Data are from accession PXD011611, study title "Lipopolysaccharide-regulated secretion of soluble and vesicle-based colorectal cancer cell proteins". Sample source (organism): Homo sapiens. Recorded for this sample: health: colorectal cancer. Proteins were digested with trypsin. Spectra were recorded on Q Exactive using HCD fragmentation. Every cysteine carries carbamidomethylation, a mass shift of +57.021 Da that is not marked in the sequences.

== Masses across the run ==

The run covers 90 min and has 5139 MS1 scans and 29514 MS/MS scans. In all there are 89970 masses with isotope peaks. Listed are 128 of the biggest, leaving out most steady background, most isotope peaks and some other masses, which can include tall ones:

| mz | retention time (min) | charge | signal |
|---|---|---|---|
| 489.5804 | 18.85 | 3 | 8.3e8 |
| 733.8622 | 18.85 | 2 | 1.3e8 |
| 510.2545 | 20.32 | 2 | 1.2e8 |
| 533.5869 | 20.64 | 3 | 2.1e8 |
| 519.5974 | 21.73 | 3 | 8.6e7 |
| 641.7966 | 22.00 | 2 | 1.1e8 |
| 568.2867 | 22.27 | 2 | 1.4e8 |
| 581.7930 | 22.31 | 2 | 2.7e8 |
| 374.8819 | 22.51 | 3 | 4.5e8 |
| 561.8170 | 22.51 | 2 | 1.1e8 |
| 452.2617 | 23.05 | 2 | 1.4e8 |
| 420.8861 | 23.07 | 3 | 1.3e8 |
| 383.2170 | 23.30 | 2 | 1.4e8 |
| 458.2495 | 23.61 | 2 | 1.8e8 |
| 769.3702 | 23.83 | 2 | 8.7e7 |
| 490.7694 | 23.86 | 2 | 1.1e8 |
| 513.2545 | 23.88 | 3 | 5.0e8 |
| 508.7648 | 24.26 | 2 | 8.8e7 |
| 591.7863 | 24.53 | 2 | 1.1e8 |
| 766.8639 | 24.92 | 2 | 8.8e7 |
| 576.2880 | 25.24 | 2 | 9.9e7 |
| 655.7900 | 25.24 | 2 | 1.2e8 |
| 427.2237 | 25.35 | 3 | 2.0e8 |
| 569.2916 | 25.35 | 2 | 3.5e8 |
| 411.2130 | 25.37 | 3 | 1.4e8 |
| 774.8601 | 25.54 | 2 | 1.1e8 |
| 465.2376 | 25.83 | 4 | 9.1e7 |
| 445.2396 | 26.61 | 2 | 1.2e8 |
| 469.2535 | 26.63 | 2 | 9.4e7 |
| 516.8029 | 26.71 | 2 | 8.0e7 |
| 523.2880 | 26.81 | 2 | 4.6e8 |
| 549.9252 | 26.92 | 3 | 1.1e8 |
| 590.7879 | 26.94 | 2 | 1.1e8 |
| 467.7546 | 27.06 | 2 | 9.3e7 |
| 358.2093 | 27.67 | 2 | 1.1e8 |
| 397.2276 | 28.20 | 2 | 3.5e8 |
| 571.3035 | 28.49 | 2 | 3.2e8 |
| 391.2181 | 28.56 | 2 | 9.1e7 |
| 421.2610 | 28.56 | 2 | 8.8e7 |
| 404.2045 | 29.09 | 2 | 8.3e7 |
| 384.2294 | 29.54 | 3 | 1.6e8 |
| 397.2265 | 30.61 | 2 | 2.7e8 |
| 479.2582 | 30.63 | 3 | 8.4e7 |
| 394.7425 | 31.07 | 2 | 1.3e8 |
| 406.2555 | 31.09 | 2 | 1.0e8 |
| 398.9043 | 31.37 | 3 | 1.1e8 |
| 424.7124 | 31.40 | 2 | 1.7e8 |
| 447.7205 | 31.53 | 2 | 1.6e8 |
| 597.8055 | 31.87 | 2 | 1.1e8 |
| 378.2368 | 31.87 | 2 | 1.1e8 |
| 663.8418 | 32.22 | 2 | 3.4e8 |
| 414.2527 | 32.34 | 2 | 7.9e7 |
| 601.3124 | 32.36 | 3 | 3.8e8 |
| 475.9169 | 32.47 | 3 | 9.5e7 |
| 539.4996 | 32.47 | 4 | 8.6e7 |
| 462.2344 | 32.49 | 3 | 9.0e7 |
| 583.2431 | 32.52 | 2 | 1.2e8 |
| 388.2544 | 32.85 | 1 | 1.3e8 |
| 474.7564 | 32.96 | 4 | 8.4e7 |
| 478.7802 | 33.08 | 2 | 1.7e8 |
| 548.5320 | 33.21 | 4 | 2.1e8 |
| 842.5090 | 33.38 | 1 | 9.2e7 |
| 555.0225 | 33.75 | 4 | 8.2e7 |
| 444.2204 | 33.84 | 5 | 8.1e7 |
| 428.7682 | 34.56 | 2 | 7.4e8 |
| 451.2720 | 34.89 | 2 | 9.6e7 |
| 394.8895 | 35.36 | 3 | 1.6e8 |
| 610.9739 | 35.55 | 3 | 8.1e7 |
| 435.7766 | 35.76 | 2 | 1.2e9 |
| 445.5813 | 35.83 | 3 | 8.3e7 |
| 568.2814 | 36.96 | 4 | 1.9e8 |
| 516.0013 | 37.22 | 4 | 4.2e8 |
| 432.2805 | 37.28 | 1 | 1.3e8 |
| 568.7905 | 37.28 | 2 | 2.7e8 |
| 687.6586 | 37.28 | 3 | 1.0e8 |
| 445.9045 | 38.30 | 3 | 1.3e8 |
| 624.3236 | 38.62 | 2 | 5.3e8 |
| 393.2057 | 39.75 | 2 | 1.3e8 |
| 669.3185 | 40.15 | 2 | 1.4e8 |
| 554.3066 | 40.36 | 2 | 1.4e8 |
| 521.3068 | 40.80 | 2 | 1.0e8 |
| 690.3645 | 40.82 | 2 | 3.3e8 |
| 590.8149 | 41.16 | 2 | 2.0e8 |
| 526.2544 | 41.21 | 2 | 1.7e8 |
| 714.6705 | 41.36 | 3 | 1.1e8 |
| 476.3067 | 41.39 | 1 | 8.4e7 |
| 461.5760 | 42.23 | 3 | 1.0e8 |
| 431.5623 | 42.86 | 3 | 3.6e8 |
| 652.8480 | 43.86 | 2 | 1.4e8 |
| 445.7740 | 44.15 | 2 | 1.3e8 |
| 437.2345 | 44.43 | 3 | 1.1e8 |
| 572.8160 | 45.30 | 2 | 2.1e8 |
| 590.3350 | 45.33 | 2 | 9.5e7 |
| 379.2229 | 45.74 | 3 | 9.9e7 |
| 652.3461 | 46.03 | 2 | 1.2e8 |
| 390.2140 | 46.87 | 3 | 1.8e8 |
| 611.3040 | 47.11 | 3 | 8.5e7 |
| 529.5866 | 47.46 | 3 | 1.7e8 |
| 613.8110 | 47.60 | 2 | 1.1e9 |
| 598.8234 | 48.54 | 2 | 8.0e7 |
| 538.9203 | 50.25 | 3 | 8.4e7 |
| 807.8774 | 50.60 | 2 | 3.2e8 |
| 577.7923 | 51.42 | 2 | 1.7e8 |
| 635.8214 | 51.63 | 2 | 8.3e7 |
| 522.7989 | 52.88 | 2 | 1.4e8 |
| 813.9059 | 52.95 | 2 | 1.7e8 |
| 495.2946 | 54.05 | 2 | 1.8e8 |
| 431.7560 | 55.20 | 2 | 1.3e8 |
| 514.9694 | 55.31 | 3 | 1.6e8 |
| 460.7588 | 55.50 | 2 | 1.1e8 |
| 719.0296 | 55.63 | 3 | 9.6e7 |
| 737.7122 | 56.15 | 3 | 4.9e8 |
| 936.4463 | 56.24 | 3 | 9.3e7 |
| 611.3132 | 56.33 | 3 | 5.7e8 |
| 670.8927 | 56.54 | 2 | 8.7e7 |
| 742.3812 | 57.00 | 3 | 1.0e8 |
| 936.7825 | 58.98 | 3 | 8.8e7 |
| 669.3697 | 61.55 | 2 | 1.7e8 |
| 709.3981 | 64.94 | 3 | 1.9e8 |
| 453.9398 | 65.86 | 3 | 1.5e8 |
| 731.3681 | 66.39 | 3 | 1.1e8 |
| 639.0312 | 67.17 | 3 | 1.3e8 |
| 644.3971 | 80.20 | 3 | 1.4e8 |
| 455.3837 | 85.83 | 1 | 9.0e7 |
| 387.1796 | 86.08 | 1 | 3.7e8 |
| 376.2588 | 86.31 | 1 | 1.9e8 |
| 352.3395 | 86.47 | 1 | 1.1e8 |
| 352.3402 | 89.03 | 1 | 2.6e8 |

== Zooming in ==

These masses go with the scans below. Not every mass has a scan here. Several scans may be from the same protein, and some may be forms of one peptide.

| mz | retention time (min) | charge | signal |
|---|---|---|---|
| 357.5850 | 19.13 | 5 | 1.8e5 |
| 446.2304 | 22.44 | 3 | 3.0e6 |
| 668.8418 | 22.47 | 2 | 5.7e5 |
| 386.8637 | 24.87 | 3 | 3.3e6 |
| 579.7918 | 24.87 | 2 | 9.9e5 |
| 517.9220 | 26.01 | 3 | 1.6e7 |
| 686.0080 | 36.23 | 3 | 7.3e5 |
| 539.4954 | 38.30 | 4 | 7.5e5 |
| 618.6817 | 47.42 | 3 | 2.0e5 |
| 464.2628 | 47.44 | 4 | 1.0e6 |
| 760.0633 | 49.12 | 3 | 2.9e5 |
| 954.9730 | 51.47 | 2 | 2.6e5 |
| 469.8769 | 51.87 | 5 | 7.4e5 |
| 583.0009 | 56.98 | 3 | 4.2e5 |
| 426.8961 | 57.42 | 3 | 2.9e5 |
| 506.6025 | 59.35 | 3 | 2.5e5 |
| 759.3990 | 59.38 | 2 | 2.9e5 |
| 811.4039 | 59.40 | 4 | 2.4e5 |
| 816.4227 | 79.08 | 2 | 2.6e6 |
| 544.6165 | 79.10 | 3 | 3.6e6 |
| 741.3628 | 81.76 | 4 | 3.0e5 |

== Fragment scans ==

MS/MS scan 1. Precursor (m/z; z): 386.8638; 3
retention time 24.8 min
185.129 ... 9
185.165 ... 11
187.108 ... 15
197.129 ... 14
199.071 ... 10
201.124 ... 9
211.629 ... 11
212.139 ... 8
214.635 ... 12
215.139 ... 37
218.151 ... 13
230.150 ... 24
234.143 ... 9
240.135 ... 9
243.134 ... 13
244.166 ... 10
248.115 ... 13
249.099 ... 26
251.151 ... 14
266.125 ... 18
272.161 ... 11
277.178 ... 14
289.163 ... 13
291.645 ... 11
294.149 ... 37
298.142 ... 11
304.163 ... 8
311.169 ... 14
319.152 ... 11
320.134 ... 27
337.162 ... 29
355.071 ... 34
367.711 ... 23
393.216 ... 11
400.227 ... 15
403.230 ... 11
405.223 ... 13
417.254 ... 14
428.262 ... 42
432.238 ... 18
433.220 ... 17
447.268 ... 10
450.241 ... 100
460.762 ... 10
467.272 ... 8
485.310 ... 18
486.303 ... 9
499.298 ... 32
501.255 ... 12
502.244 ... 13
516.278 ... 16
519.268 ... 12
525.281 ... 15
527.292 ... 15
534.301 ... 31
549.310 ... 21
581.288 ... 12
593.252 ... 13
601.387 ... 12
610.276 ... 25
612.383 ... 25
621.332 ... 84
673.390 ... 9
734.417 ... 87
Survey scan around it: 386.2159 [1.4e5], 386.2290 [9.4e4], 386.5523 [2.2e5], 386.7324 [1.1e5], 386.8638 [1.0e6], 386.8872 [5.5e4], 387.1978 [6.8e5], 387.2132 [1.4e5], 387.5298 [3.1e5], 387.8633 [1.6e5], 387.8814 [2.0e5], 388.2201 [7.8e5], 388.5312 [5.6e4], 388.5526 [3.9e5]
Peak labels: y2 (294.149), y3 (393.216), y5 (549.310), b2 (266.125), b3 (337.162), b4 (450.241), b5 (610.276), b8^2 (433.220), y2-CH4SO (230.150), y5-CH4SO (485.310), b2-H2O (248.115), b2-NH3 (249.099), b3-H2O (319.152), b3-NH3 (320.134), b4-H2O (432.238), b5-NH3 (593.252)
Match: QHALCVGVM[+15.9949]K
How sure: 99%
Source protein: Malignant T-cell-amplified sequence 1 (MCTS1, Q9ULC4) (or a close relative)

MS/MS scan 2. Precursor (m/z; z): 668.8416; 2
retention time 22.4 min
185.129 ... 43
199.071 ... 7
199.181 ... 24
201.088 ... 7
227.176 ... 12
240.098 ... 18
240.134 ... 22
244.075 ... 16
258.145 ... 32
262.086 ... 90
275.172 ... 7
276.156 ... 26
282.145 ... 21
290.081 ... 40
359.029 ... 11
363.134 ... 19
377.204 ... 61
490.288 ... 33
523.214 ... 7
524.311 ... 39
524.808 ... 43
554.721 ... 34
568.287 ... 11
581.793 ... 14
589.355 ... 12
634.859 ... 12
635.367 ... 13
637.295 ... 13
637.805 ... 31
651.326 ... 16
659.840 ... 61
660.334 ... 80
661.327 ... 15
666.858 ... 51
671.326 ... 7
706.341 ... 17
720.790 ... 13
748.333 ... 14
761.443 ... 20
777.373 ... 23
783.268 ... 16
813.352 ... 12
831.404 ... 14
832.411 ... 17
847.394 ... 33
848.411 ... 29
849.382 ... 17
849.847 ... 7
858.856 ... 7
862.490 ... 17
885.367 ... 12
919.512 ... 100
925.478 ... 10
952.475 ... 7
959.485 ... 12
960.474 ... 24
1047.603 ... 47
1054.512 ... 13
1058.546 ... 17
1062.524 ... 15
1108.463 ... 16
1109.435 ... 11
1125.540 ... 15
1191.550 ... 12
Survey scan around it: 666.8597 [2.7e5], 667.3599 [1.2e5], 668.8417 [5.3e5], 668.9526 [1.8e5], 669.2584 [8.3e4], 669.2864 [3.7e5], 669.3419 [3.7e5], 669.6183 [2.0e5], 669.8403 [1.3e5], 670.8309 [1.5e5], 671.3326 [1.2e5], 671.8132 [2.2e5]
Peak labels: y2 (276.156), y3 (377.204), y4 (490.288), y5 (589.355), y7 (761.443), y8 (862.490), y9 (919.512), y10 (1047.603), y10^2 (524.311), b2 (290.081), b7 (748.333), b8 (847.394), b9 (960.474), y2-H2O (258.145), a2 (262.086), parent-H2O^2 (659.840), parent-NH3^2 (660.334), y10^2 iso1 (524.808)
Match: CEKGTTAVLTEK
How sure: 99%
Source protein: Proteasome subunit beta type-7 (PSMB7, Q99436)

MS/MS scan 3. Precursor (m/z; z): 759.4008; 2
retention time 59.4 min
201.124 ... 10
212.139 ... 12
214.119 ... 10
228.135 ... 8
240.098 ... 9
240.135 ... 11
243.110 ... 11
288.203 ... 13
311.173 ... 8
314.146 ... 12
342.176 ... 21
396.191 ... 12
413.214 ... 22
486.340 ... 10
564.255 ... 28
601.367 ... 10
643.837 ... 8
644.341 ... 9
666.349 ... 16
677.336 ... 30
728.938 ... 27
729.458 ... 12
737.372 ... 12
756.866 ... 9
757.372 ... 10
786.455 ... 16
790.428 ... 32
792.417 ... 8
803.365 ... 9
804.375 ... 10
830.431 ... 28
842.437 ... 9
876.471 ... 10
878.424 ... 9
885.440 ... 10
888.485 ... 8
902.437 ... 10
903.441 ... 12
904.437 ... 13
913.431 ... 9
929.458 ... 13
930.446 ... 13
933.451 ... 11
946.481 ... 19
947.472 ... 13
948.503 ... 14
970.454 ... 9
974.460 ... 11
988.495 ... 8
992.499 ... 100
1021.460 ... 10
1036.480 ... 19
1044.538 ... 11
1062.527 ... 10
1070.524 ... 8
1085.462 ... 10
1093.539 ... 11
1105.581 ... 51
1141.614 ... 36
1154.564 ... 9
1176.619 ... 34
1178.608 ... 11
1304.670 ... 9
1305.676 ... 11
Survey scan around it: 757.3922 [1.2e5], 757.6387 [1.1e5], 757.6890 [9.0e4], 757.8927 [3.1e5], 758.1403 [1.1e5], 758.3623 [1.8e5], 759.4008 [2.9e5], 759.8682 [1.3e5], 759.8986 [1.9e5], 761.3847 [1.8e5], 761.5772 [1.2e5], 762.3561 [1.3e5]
Peak labels: y5 (564.255), y6 (677.336), y7 (790.428), y8 (992.499), y9 (1105.581), y10 (1176.619), y11 (1304.670), b2 (214.119), b3 (342.176), b4 (413.214), y11-H2O^2 (643.837), b4-NH3 (396.191), internal-NQA (314.146), y11-H2O^2 iso1 (644.341), y11 iso1 (1305.676)
Match: VNQAIW[+15.9949]LLCTGAR
How sure: 90%
Source protein: Small ribosomal subunit protein uS7 (RPS5, P46782)

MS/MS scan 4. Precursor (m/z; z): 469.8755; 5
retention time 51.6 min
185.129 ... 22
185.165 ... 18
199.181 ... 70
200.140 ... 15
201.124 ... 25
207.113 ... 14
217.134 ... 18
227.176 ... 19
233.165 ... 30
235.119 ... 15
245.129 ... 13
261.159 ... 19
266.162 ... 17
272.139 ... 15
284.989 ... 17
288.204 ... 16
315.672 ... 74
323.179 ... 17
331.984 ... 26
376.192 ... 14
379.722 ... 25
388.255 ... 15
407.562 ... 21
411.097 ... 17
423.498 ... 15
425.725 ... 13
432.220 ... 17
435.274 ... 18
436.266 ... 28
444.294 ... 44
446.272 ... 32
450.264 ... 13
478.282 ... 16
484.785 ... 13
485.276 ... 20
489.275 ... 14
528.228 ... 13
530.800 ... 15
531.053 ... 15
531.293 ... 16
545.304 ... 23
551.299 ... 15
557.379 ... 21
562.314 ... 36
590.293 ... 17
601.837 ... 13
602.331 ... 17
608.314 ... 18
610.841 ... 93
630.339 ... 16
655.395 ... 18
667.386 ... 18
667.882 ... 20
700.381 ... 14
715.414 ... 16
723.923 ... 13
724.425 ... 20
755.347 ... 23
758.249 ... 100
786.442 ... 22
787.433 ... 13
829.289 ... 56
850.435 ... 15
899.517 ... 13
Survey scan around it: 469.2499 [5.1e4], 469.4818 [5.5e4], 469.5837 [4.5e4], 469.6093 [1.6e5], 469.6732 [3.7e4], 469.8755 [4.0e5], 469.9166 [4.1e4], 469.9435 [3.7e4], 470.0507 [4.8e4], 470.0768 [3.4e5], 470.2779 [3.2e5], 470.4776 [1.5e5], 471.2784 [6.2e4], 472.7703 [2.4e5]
Peak labels: y4 (388.255), y10^2 (562.314), y11^2 (610.841), y11^3 (407.562), y12^2 (667.386), y13^2 (723.923), b2 (227.176), b5 (655.395), b7 (899.517), b7^2 (450.264), y9-H2O^2 (484.785), y9-NH3^2 (485.276), y11-H2O^2 (601.837), y11-NH3^2 (602.331), y13-NH3^2 (715.414), a2 (199.181), y12^2 iso1 (667.882), y13^2 iso1 (724.425)
Match: LLHKYPFILPHQQVDKGAIK
How sure: 90%
Source protein: Malignant T-cell-amplified sequence 1 (MCTS1, Q9ULC4) (or a close relative)

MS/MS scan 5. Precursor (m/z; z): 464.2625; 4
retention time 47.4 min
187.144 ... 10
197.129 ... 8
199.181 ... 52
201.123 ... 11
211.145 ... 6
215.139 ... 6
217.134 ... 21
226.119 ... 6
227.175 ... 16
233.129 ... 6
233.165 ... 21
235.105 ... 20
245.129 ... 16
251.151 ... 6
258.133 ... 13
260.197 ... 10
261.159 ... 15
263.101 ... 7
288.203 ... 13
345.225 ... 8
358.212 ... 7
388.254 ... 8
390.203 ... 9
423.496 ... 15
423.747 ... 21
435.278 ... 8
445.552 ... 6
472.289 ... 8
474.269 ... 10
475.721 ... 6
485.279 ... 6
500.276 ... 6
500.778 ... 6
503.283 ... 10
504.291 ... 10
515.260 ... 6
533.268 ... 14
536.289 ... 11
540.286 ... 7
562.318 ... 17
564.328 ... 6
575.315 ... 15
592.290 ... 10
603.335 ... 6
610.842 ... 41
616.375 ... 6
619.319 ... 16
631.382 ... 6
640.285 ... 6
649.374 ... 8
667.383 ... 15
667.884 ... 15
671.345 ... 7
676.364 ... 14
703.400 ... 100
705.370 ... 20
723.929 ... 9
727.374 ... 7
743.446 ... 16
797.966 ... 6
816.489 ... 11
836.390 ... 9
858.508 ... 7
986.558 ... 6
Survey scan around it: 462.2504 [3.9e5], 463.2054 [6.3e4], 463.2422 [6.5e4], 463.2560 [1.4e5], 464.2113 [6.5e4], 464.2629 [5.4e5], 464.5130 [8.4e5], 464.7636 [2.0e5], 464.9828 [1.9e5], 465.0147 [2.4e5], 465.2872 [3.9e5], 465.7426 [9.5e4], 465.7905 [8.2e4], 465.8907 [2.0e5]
Compared with scan 4, this peptide measures about 491.32 Da lighter. The peaks in common include that scan's y4, y10^2, y11^2, y12^2 and y13^2.
Peak labels: y2 (260.197), y4 (388.254), y6 (631.382), y8 (858.508), y9 (986.558), y10^2 (562.318), y11^2 (610.842), y12^2 (667.383), y13^2 (723.929), y15^3 (564.328), y15^4 (423.496), y9-NH3^2 (485.279), b10-H2O^2 (603.335), a2 (233.129), y15^4 iso1 (423.747), y12^2 iso1 (667.884)
Match: YPFILPHQQVDKGAIK
How sure: 98%
Source protein: Malignant T-cell-amplified sequence 1 (MCTS1, Q9ULC4) (or a close relative)

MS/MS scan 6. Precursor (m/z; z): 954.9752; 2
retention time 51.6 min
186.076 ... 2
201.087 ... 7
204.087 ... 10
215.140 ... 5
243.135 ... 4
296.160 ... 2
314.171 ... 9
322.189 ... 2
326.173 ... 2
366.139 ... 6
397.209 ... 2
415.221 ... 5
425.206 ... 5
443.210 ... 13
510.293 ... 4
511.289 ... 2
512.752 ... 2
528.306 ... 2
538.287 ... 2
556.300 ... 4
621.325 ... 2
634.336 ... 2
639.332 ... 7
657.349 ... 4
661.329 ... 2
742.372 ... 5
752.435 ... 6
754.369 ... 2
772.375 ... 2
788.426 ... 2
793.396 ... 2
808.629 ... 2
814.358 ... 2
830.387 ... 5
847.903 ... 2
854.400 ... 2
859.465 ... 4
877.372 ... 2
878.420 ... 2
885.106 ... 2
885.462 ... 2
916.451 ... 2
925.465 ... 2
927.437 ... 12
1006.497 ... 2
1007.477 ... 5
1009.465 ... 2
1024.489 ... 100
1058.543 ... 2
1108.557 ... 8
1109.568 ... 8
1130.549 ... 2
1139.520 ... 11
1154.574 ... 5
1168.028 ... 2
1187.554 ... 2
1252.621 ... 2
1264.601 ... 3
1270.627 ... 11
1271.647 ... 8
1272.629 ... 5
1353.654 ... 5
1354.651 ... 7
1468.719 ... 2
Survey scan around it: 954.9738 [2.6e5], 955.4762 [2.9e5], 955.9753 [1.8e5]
Peak labels: y8 (830.387), y9 (927.437), y10 (1024.489), y10^2 (512.752), y11 (1139.520), y12 (1252.621), y13 (1353.654), b2 (243.135), b3 (314.171), b4 (443.210), b5 (556.300), b6 (657.349), b8 (885.462), y10-H2O (1006.497), y10-NH3 (1007.477), b3-H2O (296.160), b4-H2O (425.206), b5-H2O (538.287), b6-H2O (639.332), a2 (215.140), a4 (415.221), a5 (528.306), internal-AE (201.087), internal-LDP (326.173), y13 iso1 (1354.651)
Match: ELAEITLDPPPNCSAGPK
How sure: 99%
Source protein: Ubiquitin-conjugating enzyme E2 E2 (UBE2E2, Q96LR5) (or a close relative)

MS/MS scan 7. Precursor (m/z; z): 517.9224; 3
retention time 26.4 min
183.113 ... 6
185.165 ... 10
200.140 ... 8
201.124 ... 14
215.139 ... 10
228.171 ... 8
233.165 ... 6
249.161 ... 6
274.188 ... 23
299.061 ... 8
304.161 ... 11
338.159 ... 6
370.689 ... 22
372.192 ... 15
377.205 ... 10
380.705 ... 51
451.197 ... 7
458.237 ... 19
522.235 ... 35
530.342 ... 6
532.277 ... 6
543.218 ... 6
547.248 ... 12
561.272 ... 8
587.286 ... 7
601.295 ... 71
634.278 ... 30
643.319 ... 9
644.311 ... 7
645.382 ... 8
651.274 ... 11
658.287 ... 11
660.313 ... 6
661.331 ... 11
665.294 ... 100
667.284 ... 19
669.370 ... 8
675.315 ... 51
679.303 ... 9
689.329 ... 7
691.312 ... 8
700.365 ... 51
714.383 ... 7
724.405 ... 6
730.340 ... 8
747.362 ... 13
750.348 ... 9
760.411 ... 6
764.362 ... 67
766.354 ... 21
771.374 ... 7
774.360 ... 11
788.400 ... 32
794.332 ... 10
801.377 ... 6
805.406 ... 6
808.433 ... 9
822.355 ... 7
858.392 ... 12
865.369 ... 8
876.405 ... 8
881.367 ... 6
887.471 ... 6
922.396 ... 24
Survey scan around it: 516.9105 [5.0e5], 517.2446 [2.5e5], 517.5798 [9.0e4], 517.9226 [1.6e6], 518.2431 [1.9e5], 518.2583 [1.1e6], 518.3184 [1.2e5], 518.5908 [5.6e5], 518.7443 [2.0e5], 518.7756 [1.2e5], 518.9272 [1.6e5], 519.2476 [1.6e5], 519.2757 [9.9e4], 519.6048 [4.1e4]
Peak labels: y5 (675.315), y5^2 (338.159), y6 (788.400), b7 (764.362), b12^2 (689.329), y5-NH3 (658.287), y6-NH3 (771.374), y7-NH3 (858.392), b6-NH3 (660.313), b7-NH3 (747.362)
Match: AFRQSSSLMTHMR
How sure: 40%
Source protein: Zinc finger protein 879 (ZNF879, B4DU55), if the peptide is right

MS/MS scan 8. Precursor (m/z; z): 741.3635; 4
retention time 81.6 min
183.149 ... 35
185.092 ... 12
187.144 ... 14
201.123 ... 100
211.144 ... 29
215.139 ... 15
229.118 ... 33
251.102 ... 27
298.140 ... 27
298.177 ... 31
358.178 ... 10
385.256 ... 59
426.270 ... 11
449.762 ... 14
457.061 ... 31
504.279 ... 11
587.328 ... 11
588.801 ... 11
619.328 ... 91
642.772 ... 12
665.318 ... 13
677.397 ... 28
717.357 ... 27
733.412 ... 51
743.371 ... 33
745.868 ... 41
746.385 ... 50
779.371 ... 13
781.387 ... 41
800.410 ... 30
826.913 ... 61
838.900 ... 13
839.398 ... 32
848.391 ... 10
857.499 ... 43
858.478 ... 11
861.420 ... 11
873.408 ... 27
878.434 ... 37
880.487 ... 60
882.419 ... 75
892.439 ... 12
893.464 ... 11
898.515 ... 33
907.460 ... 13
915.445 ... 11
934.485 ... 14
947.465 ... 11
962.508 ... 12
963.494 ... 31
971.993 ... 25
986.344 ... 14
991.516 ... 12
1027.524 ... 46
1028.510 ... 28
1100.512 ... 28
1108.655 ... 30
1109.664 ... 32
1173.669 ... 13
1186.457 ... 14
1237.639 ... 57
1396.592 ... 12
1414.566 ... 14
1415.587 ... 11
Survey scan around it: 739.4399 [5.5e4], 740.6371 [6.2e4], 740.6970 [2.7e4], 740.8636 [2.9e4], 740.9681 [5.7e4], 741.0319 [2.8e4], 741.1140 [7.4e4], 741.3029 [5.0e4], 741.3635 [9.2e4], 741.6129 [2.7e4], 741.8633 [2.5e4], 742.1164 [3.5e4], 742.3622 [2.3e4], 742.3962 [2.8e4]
Peak labels: y7 (733.412), y8 (880.487), y9 (1027.524), y11 (1237.639), y11^2 (619.328), y23^3 (882.419), b2 (229.118), b12 (1414.566), y11-CH4SO^2 (587.328), b3-H2O (298.140), a2 (201.123), internal-PLM[+15.9949] (358.178)
Match: DISILQCHGDCDPLVPLM[+15.9949]FGSLTVEK at M+2
How sure: 90%
Source protein: Acyl-protein thioesterase 1 (LYPLA1, O75608)

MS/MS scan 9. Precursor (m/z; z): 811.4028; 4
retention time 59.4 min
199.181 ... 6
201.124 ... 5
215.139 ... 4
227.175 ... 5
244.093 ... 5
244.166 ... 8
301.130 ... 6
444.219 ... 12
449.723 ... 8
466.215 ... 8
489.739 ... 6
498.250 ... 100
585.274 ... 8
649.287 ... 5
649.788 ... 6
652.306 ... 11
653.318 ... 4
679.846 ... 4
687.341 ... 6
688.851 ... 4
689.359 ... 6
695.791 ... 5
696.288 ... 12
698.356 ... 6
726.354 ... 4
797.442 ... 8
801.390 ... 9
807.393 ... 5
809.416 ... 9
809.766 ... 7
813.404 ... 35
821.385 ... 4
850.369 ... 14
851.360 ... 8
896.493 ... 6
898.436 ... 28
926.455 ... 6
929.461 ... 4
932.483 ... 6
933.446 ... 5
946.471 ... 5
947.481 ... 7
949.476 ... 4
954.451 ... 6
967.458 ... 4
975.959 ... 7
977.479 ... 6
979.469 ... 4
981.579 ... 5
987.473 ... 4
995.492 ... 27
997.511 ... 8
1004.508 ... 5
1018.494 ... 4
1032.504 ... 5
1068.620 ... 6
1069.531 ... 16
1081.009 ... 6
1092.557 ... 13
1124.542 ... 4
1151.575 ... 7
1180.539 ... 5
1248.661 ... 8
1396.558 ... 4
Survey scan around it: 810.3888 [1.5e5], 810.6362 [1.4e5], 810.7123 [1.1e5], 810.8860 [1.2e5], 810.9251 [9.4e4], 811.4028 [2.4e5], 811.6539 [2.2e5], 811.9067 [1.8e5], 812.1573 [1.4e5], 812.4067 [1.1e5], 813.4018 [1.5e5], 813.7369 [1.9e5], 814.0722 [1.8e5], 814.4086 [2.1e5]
Peak labels: y4 (444.219), y7 (687.341), y8 (801.390), y9 (898.436), y9^2 (449.723), y10 (995.492), y10^2 (498.250), y17^2 (896.493), b11 (1180.539), b18^2 (975.959), b19^2 (1032.504), b21^2 (1124.542), y10-H2O (977.479), y10-NH3^2 (489.739), b18-NH3^2 (967.458), internal-IL-CO (199.181), internal-LS (201.124), internal-IL (227.175)
Match: GVLSQAM[+15.9949]VM[+15.9949]CASSPEKIEILAPPNGSVPGDR
How sure: 90%
Source protein: Aminoacyl tRNA synthase complex-interacting multifunctional protein 1 (AIMP1, Q12904)

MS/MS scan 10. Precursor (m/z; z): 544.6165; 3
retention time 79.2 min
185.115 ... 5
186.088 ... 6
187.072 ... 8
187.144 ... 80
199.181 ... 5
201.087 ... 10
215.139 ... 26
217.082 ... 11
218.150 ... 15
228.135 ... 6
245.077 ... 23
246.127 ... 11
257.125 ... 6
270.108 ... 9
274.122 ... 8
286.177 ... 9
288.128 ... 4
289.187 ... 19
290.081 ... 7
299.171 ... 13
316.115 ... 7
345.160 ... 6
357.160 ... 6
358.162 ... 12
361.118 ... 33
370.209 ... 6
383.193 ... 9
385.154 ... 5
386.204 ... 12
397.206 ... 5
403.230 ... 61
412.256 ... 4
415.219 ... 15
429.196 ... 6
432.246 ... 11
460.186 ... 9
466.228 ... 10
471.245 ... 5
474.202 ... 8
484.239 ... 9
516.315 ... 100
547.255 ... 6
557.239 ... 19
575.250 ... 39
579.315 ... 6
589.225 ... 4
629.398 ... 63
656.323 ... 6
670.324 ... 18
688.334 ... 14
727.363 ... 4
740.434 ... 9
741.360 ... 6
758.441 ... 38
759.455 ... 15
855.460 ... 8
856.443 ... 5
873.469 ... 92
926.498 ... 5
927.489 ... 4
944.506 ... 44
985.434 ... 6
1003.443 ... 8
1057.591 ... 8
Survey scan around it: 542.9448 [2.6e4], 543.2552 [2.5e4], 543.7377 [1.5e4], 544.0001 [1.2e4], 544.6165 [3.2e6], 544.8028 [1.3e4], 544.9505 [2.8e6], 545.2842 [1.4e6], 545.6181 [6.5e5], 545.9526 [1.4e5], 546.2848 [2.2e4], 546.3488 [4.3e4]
Peak labels: y2 (218.150), y3 (289.187), y4 (403.230), y5 (516.315), y6 (629.398), y7 (758.441), y8 (873.469), y9 (944.506), y10 (1057.591), b2 (215.139), b3 (286.177), b4 (415.219), b5 (575.250), b6 (688.334), b9 (1003.443), y4-NH3 (386.204), y7-H2O (740.434), y8-H2O (855.460), y8-NH3 (856.443), y9-H2O (926.498), b4-H2O (397.206), b5-H2O (557.239), b6-H2O (670.324), b7-H2O (741.360), b9-H2O (985.434), a2 (187.144), a5 (547.255), internal-NA (186.088), internal-AD (187.072), internal-AE (201.087), internal-DE-CO (217.082), internal-IN (228.135), internal-DE (245.077), internal-CL-CO (246.127), internal-NAA (257.125), internal-CL (274.122), internal-EC (290.081), internal-INA (299.171), internal-ADE (316.115), internal-CLA (345.160), internal-DEL (358.162), internal-AEC (361.118), internal-INAA (370.209), internal-LINA (412.256), internal-LADE (429.196), internal-CLAD (460.186), internal-DELI (471.245), internal-IAEC (474.202)
Match: TIAECLADELINAAK
How sure: 99%
Source protein: Small ribosomal subunit protein uS7 (RPS5, P46782)

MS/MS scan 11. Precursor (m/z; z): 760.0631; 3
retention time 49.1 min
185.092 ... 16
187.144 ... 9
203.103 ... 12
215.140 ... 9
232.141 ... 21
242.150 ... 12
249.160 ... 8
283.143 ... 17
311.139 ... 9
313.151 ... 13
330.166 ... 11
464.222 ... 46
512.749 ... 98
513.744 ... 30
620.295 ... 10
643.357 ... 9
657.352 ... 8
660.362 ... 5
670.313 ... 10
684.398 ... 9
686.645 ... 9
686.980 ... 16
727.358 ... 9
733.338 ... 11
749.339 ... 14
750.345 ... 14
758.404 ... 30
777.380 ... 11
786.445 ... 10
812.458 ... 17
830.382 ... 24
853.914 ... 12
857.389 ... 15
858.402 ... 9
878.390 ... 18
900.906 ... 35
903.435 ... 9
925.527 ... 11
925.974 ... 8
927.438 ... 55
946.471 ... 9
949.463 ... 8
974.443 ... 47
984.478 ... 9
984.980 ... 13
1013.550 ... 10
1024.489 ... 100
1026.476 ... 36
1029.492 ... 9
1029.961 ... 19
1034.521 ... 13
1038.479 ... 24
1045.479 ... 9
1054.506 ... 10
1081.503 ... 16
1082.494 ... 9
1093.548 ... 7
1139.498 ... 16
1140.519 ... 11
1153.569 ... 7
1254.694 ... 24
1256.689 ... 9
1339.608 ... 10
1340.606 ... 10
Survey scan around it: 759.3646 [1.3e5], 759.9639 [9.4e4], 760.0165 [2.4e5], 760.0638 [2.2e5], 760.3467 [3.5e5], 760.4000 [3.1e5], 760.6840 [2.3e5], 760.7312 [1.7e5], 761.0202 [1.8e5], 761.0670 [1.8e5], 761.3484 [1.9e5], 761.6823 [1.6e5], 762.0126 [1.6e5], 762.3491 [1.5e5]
Relative to scan 6, this peptide measures about 369.23 Da heavier. The peaks in common include scan 6's y8, y9, y10 and y10^2. Shifted by that mass: that scan's b4 to 812.458 (b7 here), b5 to 925.527 (b8 here), b8 to 1254.694 (b11 here).
Peak labels: y7 (733.338), y8 (830.382), y9 (927.438), y9^2 (464.222), y10 (1024.489), y10^2 (512.749), b2 (242.150), b7 (812.458), b8 (925.527), b11 (1254.694), internal-SAGP (313.151), internal-TLD (330.166)
Match: IQKELAEITLDPPPNCSAGPK
How sure: 90%
Source protein: Ubiquitin-conjugating enzyme E2 E2 (UBE2E2, Q96LR5) (or a close relative)

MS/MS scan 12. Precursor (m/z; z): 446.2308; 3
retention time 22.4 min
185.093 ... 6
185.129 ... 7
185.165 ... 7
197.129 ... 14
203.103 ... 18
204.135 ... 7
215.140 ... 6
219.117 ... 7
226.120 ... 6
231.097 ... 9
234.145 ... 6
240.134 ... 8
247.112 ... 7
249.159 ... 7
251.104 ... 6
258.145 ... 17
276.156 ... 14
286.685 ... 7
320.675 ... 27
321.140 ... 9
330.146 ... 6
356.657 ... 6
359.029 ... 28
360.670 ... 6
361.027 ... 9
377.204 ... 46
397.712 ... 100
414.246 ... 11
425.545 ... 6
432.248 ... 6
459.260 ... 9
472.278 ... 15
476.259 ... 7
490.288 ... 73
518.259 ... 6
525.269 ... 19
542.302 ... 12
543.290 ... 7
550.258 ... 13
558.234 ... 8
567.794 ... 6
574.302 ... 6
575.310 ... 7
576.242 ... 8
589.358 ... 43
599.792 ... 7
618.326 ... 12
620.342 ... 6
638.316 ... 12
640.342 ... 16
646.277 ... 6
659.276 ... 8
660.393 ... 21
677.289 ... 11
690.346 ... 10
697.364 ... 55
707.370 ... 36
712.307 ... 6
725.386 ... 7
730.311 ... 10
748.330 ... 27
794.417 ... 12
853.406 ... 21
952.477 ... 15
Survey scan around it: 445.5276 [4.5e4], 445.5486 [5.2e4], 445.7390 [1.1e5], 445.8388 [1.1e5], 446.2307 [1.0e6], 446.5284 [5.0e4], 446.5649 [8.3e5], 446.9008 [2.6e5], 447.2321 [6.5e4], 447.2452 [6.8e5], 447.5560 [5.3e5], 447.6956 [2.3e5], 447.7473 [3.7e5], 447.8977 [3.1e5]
Same neutral mass as scan 2, in a different charge state and at about the same time. The peaks in common include that scan's b7, y2, y3, y4 and y5.
Peak labels: y2 (276.156), y3 (377.204), y4 (490.288), y5 (589.358), y6 (660.393), b5 (576.242), b6 (677.289), b7 (748.330), y2-H2O (258.145), y4-H2O (472.278), b5-H2O (558.234), b6-H2O (659.276), b6-H2O^2 (330.146)
Match: CEKGTTAVLTEK
How sure: 99%
Source protein: Proteasome subunit beta type-7 (PSMB7, Q99436)

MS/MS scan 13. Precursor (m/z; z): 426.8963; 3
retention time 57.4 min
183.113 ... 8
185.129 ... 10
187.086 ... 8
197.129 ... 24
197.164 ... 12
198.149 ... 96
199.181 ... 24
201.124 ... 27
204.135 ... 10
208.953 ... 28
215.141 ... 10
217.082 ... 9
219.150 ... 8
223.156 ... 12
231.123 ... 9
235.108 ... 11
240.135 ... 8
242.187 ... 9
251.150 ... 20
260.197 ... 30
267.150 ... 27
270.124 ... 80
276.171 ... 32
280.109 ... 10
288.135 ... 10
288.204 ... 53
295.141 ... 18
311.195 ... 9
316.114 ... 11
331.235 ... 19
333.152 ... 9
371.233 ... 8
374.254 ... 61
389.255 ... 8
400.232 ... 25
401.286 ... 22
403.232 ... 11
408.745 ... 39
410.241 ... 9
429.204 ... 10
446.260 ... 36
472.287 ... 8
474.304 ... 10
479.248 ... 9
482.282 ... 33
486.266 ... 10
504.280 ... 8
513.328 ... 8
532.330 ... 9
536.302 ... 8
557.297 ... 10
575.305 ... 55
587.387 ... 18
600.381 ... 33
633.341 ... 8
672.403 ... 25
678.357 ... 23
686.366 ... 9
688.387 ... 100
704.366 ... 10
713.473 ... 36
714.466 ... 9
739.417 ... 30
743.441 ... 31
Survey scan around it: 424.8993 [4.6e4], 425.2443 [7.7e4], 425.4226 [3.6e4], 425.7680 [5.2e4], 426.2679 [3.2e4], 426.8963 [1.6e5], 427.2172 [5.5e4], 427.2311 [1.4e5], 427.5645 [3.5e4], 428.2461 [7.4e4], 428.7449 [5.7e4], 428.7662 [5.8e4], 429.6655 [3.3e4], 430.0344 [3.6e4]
Peak labels: y2 (260.197), y3 (331.235), y4 (446.260), y5 (575.305), y6 (688.387), y7^2 (408.745), y8^2 (482.282), y2-H2O (242.187), y5-H2O (557.297), y7-NH3^2 (400.232), b5-H2O (686.366), a2 (288.135), internal-EDA (316.114), internal-FKI (389.255)
Match: EWFKIEDAIK
How sure: 99%
Source protein: Diphosphoinositol polyphosphate phosphohydrolase 1 (NUDT3, O95989)

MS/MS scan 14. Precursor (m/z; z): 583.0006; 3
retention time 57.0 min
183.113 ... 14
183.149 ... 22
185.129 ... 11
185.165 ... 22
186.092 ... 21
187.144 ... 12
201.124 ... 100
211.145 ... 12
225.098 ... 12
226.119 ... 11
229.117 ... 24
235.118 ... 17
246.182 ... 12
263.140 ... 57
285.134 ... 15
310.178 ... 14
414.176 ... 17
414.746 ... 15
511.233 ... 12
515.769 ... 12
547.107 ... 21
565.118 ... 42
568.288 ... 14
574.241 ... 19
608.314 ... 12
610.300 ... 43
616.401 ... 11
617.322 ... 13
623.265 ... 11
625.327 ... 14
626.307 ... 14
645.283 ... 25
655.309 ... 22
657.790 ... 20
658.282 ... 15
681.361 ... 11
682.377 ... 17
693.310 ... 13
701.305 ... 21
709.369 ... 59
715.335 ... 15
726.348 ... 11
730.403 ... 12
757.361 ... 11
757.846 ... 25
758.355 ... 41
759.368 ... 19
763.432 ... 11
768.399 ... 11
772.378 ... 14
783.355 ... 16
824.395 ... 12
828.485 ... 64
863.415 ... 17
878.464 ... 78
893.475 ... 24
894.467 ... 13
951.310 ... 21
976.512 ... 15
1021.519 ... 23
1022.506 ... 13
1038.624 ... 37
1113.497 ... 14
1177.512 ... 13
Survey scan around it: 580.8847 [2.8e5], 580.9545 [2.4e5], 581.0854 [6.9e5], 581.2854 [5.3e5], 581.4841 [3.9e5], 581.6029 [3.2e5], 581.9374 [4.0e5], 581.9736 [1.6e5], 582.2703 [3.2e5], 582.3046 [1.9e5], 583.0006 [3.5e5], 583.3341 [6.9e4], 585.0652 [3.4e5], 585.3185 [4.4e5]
Peak labels: y2 (246.182), y5 (616.401), y7 (828.485), y7^2 (414.746), y9 (1038.624), b2 (285.134), b3 (414.176), b4 (511.233), b5 (610.300), b6 (709.369), internal-PDKIEV (682.377)
Match: HFEPVVPLPDKIEVK
How sure: 99%
Source protein: E3 SUMO-protein ligase RanBP2 (RANBP2, P49792)

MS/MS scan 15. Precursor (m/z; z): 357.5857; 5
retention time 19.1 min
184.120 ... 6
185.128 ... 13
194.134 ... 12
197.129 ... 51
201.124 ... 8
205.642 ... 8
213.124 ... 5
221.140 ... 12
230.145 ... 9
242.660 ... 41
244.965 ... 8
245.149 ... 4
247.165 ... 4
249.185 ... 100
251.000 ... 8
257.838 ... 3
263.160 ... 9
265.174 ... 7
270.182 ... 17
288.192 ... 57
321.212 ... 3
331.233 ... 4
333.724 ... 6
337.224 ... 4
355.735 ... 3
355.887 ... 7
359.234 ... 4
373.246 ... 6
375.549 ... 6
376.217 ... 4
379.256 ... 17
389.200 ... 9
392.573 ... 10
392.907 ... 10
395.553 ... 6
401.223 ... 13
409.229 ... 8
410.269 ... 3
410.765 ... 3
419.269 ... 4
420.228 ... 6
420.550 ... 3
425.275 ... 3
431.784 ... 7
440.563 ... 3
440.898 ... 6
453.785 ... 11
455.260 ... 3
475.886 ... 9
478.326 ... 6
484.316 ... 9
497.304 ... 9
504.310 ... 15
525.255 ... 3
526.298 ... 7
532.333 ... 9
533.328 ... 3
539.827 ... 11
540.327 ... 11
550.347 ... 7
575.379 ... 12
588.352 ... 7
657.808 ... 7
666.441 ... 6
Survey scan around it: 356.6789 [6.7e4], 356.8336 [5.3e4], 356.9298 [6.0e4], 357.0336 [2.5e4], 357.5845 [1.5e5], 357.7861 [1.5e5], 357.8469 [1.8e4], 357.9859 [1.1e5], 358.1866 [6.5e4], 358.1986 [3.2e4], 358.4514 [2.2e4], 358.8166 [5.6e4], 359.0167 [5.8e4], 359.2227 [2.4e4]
Peak labels: y3 (420.228), y6^2 (389.200), y11^2 (657.808)
Match: IVKEPTSHDNKDICK
How sure: 60%
Source protein: E3 SUMO-protein ligase RanBP2 (RANBP2, P49792), if the peptide is right

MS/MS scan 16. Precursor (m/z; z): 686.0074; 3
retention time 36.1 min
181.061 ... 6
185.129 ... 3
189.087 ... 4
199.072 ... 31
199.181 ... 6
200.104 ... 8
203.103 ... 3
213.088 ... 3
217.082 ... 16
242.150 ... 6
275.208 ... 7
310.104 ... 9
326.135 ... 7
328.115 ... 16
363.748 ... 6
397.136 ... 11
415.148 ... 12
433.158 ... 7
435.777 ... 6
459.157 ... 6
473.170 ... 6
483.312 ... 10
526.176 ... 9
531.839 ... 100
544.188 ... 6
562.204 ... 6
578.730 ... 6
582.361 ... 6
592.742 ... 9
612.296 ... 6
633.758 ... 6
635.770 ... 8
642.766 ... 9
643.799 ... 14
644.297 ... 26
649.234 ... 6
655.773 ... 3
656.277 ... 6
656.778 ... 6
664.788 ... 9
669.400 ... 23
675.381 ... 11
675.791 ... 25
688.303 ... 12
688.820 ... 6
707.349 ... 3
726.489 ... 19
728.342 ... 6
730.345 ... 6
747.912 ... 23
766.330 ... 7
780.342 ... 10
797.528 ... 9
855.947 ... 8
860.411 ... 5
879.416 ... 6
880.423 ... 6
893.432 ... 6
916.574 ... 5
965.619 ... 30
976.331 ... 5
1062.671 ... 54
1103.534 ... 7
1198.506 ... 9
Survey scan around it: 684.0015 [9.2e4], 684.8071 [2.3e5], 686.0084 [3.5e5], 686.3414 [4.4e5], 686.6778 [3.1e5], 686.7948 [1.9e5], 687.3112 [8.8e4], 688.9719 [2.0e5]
Peak labels: y2 (275.208), y6 (726.489), y6^2 (363.748), y7 (797.528), y9 (965.619), y9^2 (483.312), y10 (1062.671), y10^2 (531.839), y11^2 (582.361), y14^2 (747.912), y16^2 (855.947), b2 (217.082), b4 (433.158), b5 (562.204), b6 (649.234), b2-H2O (199.072), b3-H2O (328.115), b4-H2O (415.148), b5-H2O (544.188), b9-H2O (976.331), a2 (189.087), internal-QL (242.150)
Match: ESESESDETPPAAPQLIKK
How sure: 99%
Source protein: H/ACA ribonucleoprotein complex subunit DKC1 (DKC1, O60832)

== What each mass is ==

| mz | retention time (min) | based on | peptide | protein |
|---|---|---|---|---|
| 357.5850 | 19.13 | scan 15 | IVKEPTSHDNKDICK (uncertain) | RANBP2, if the peptide is right |
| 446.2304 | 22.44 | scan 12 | CEKGTTAVLTEK | PSMB7 |
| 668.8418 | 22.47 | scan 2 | CEKGTTAVLTEK | PSMB7 |
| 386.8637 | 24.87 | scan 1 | QHALCVGVM[+15.9949]K | MCTS1 (or a close relative) |
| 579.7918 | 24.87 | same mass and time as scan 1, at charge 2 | QHALCVGVM[+15.9949]K | MCTS1 (or a close relative) |
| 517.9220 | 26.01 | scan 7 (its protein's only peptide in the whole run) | AFRQSSSLMTHMR (only a guess) | ZNF879, if the peptide is right (rests on one peptide) |
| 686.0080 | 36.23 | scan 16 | ESESESDETPPAAPQLIKK | DKC1 |
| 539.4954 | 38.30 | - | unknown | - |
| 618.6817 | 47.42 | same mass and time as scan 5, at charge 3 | YPFILPHQQVDKGAIK | MCTS1 (or a close relative) |
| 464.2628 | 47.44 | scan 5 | YPFILPHQQVDKGAIK | MCTS1 (or a close relative) |
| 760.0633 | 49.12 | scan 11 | IQKELAEITLDPPPNCSAGPK | UBE2E2 (or a close relative) |
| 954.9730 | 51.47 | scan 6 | ELAEITLDPPPNCSAGPK | UBE2E2 (or a close relative) |
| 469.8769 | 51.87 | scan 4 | LLHKYPFILPHQQVDKGAIK | MCTS1 (or a close relative) |
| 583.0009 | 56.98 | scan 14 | HFEPVVPLPDKIEVK | RANBP2 |
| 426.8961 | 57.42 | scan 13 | EWFKIEDAIK | NUDT3 |
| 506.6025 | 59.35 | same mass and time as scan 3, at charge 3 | VNQAIW[+15.9949]LLCTGAR | RPS5 |
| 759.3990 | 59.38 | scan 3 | VNQAIW[+15.9949]LLCTGAR | RPS5 |
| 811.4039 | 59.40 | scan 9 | GVLSQAM[+15.9949]VM[+15.9949]CASSPEKIEILAPPNGSVPGDR | AIMP1 |
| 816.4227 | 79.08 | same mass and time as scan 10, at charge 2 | TIAECLADELINAAK | RPS5 |
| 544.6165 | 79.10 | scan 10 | TIAECLADELINAAK | RPS5 |
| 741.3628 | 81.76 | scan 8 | DISILQCHGDCDPLVPLM[+15.9949]FGSLTVEK at M+2 | LYPLA1 |

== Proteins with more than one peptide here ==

- Scans 1, 4 and 5: 3 peptides of Malignant T-cell-amplified sequence 1 (MCTS1, Q9ULC4). These scans cover residues 84-103 and 140-149 of its 181 residues. Each could also come from a close relative.
- Scans 3 and 10: 2 peptides of Small ribosomal subunit protein uS7 (RPS5, P46782). These scans cover residues 147-159 and 168-182 of its 204 residues.
- Scans 6 and 11: 2 peptides of Ubiquitin-conjugating enzyme E2 E2 (UBE2E2, Q96LR5). These scans cover residues 60-80 of its 201 residues. Each could also come from a close relative.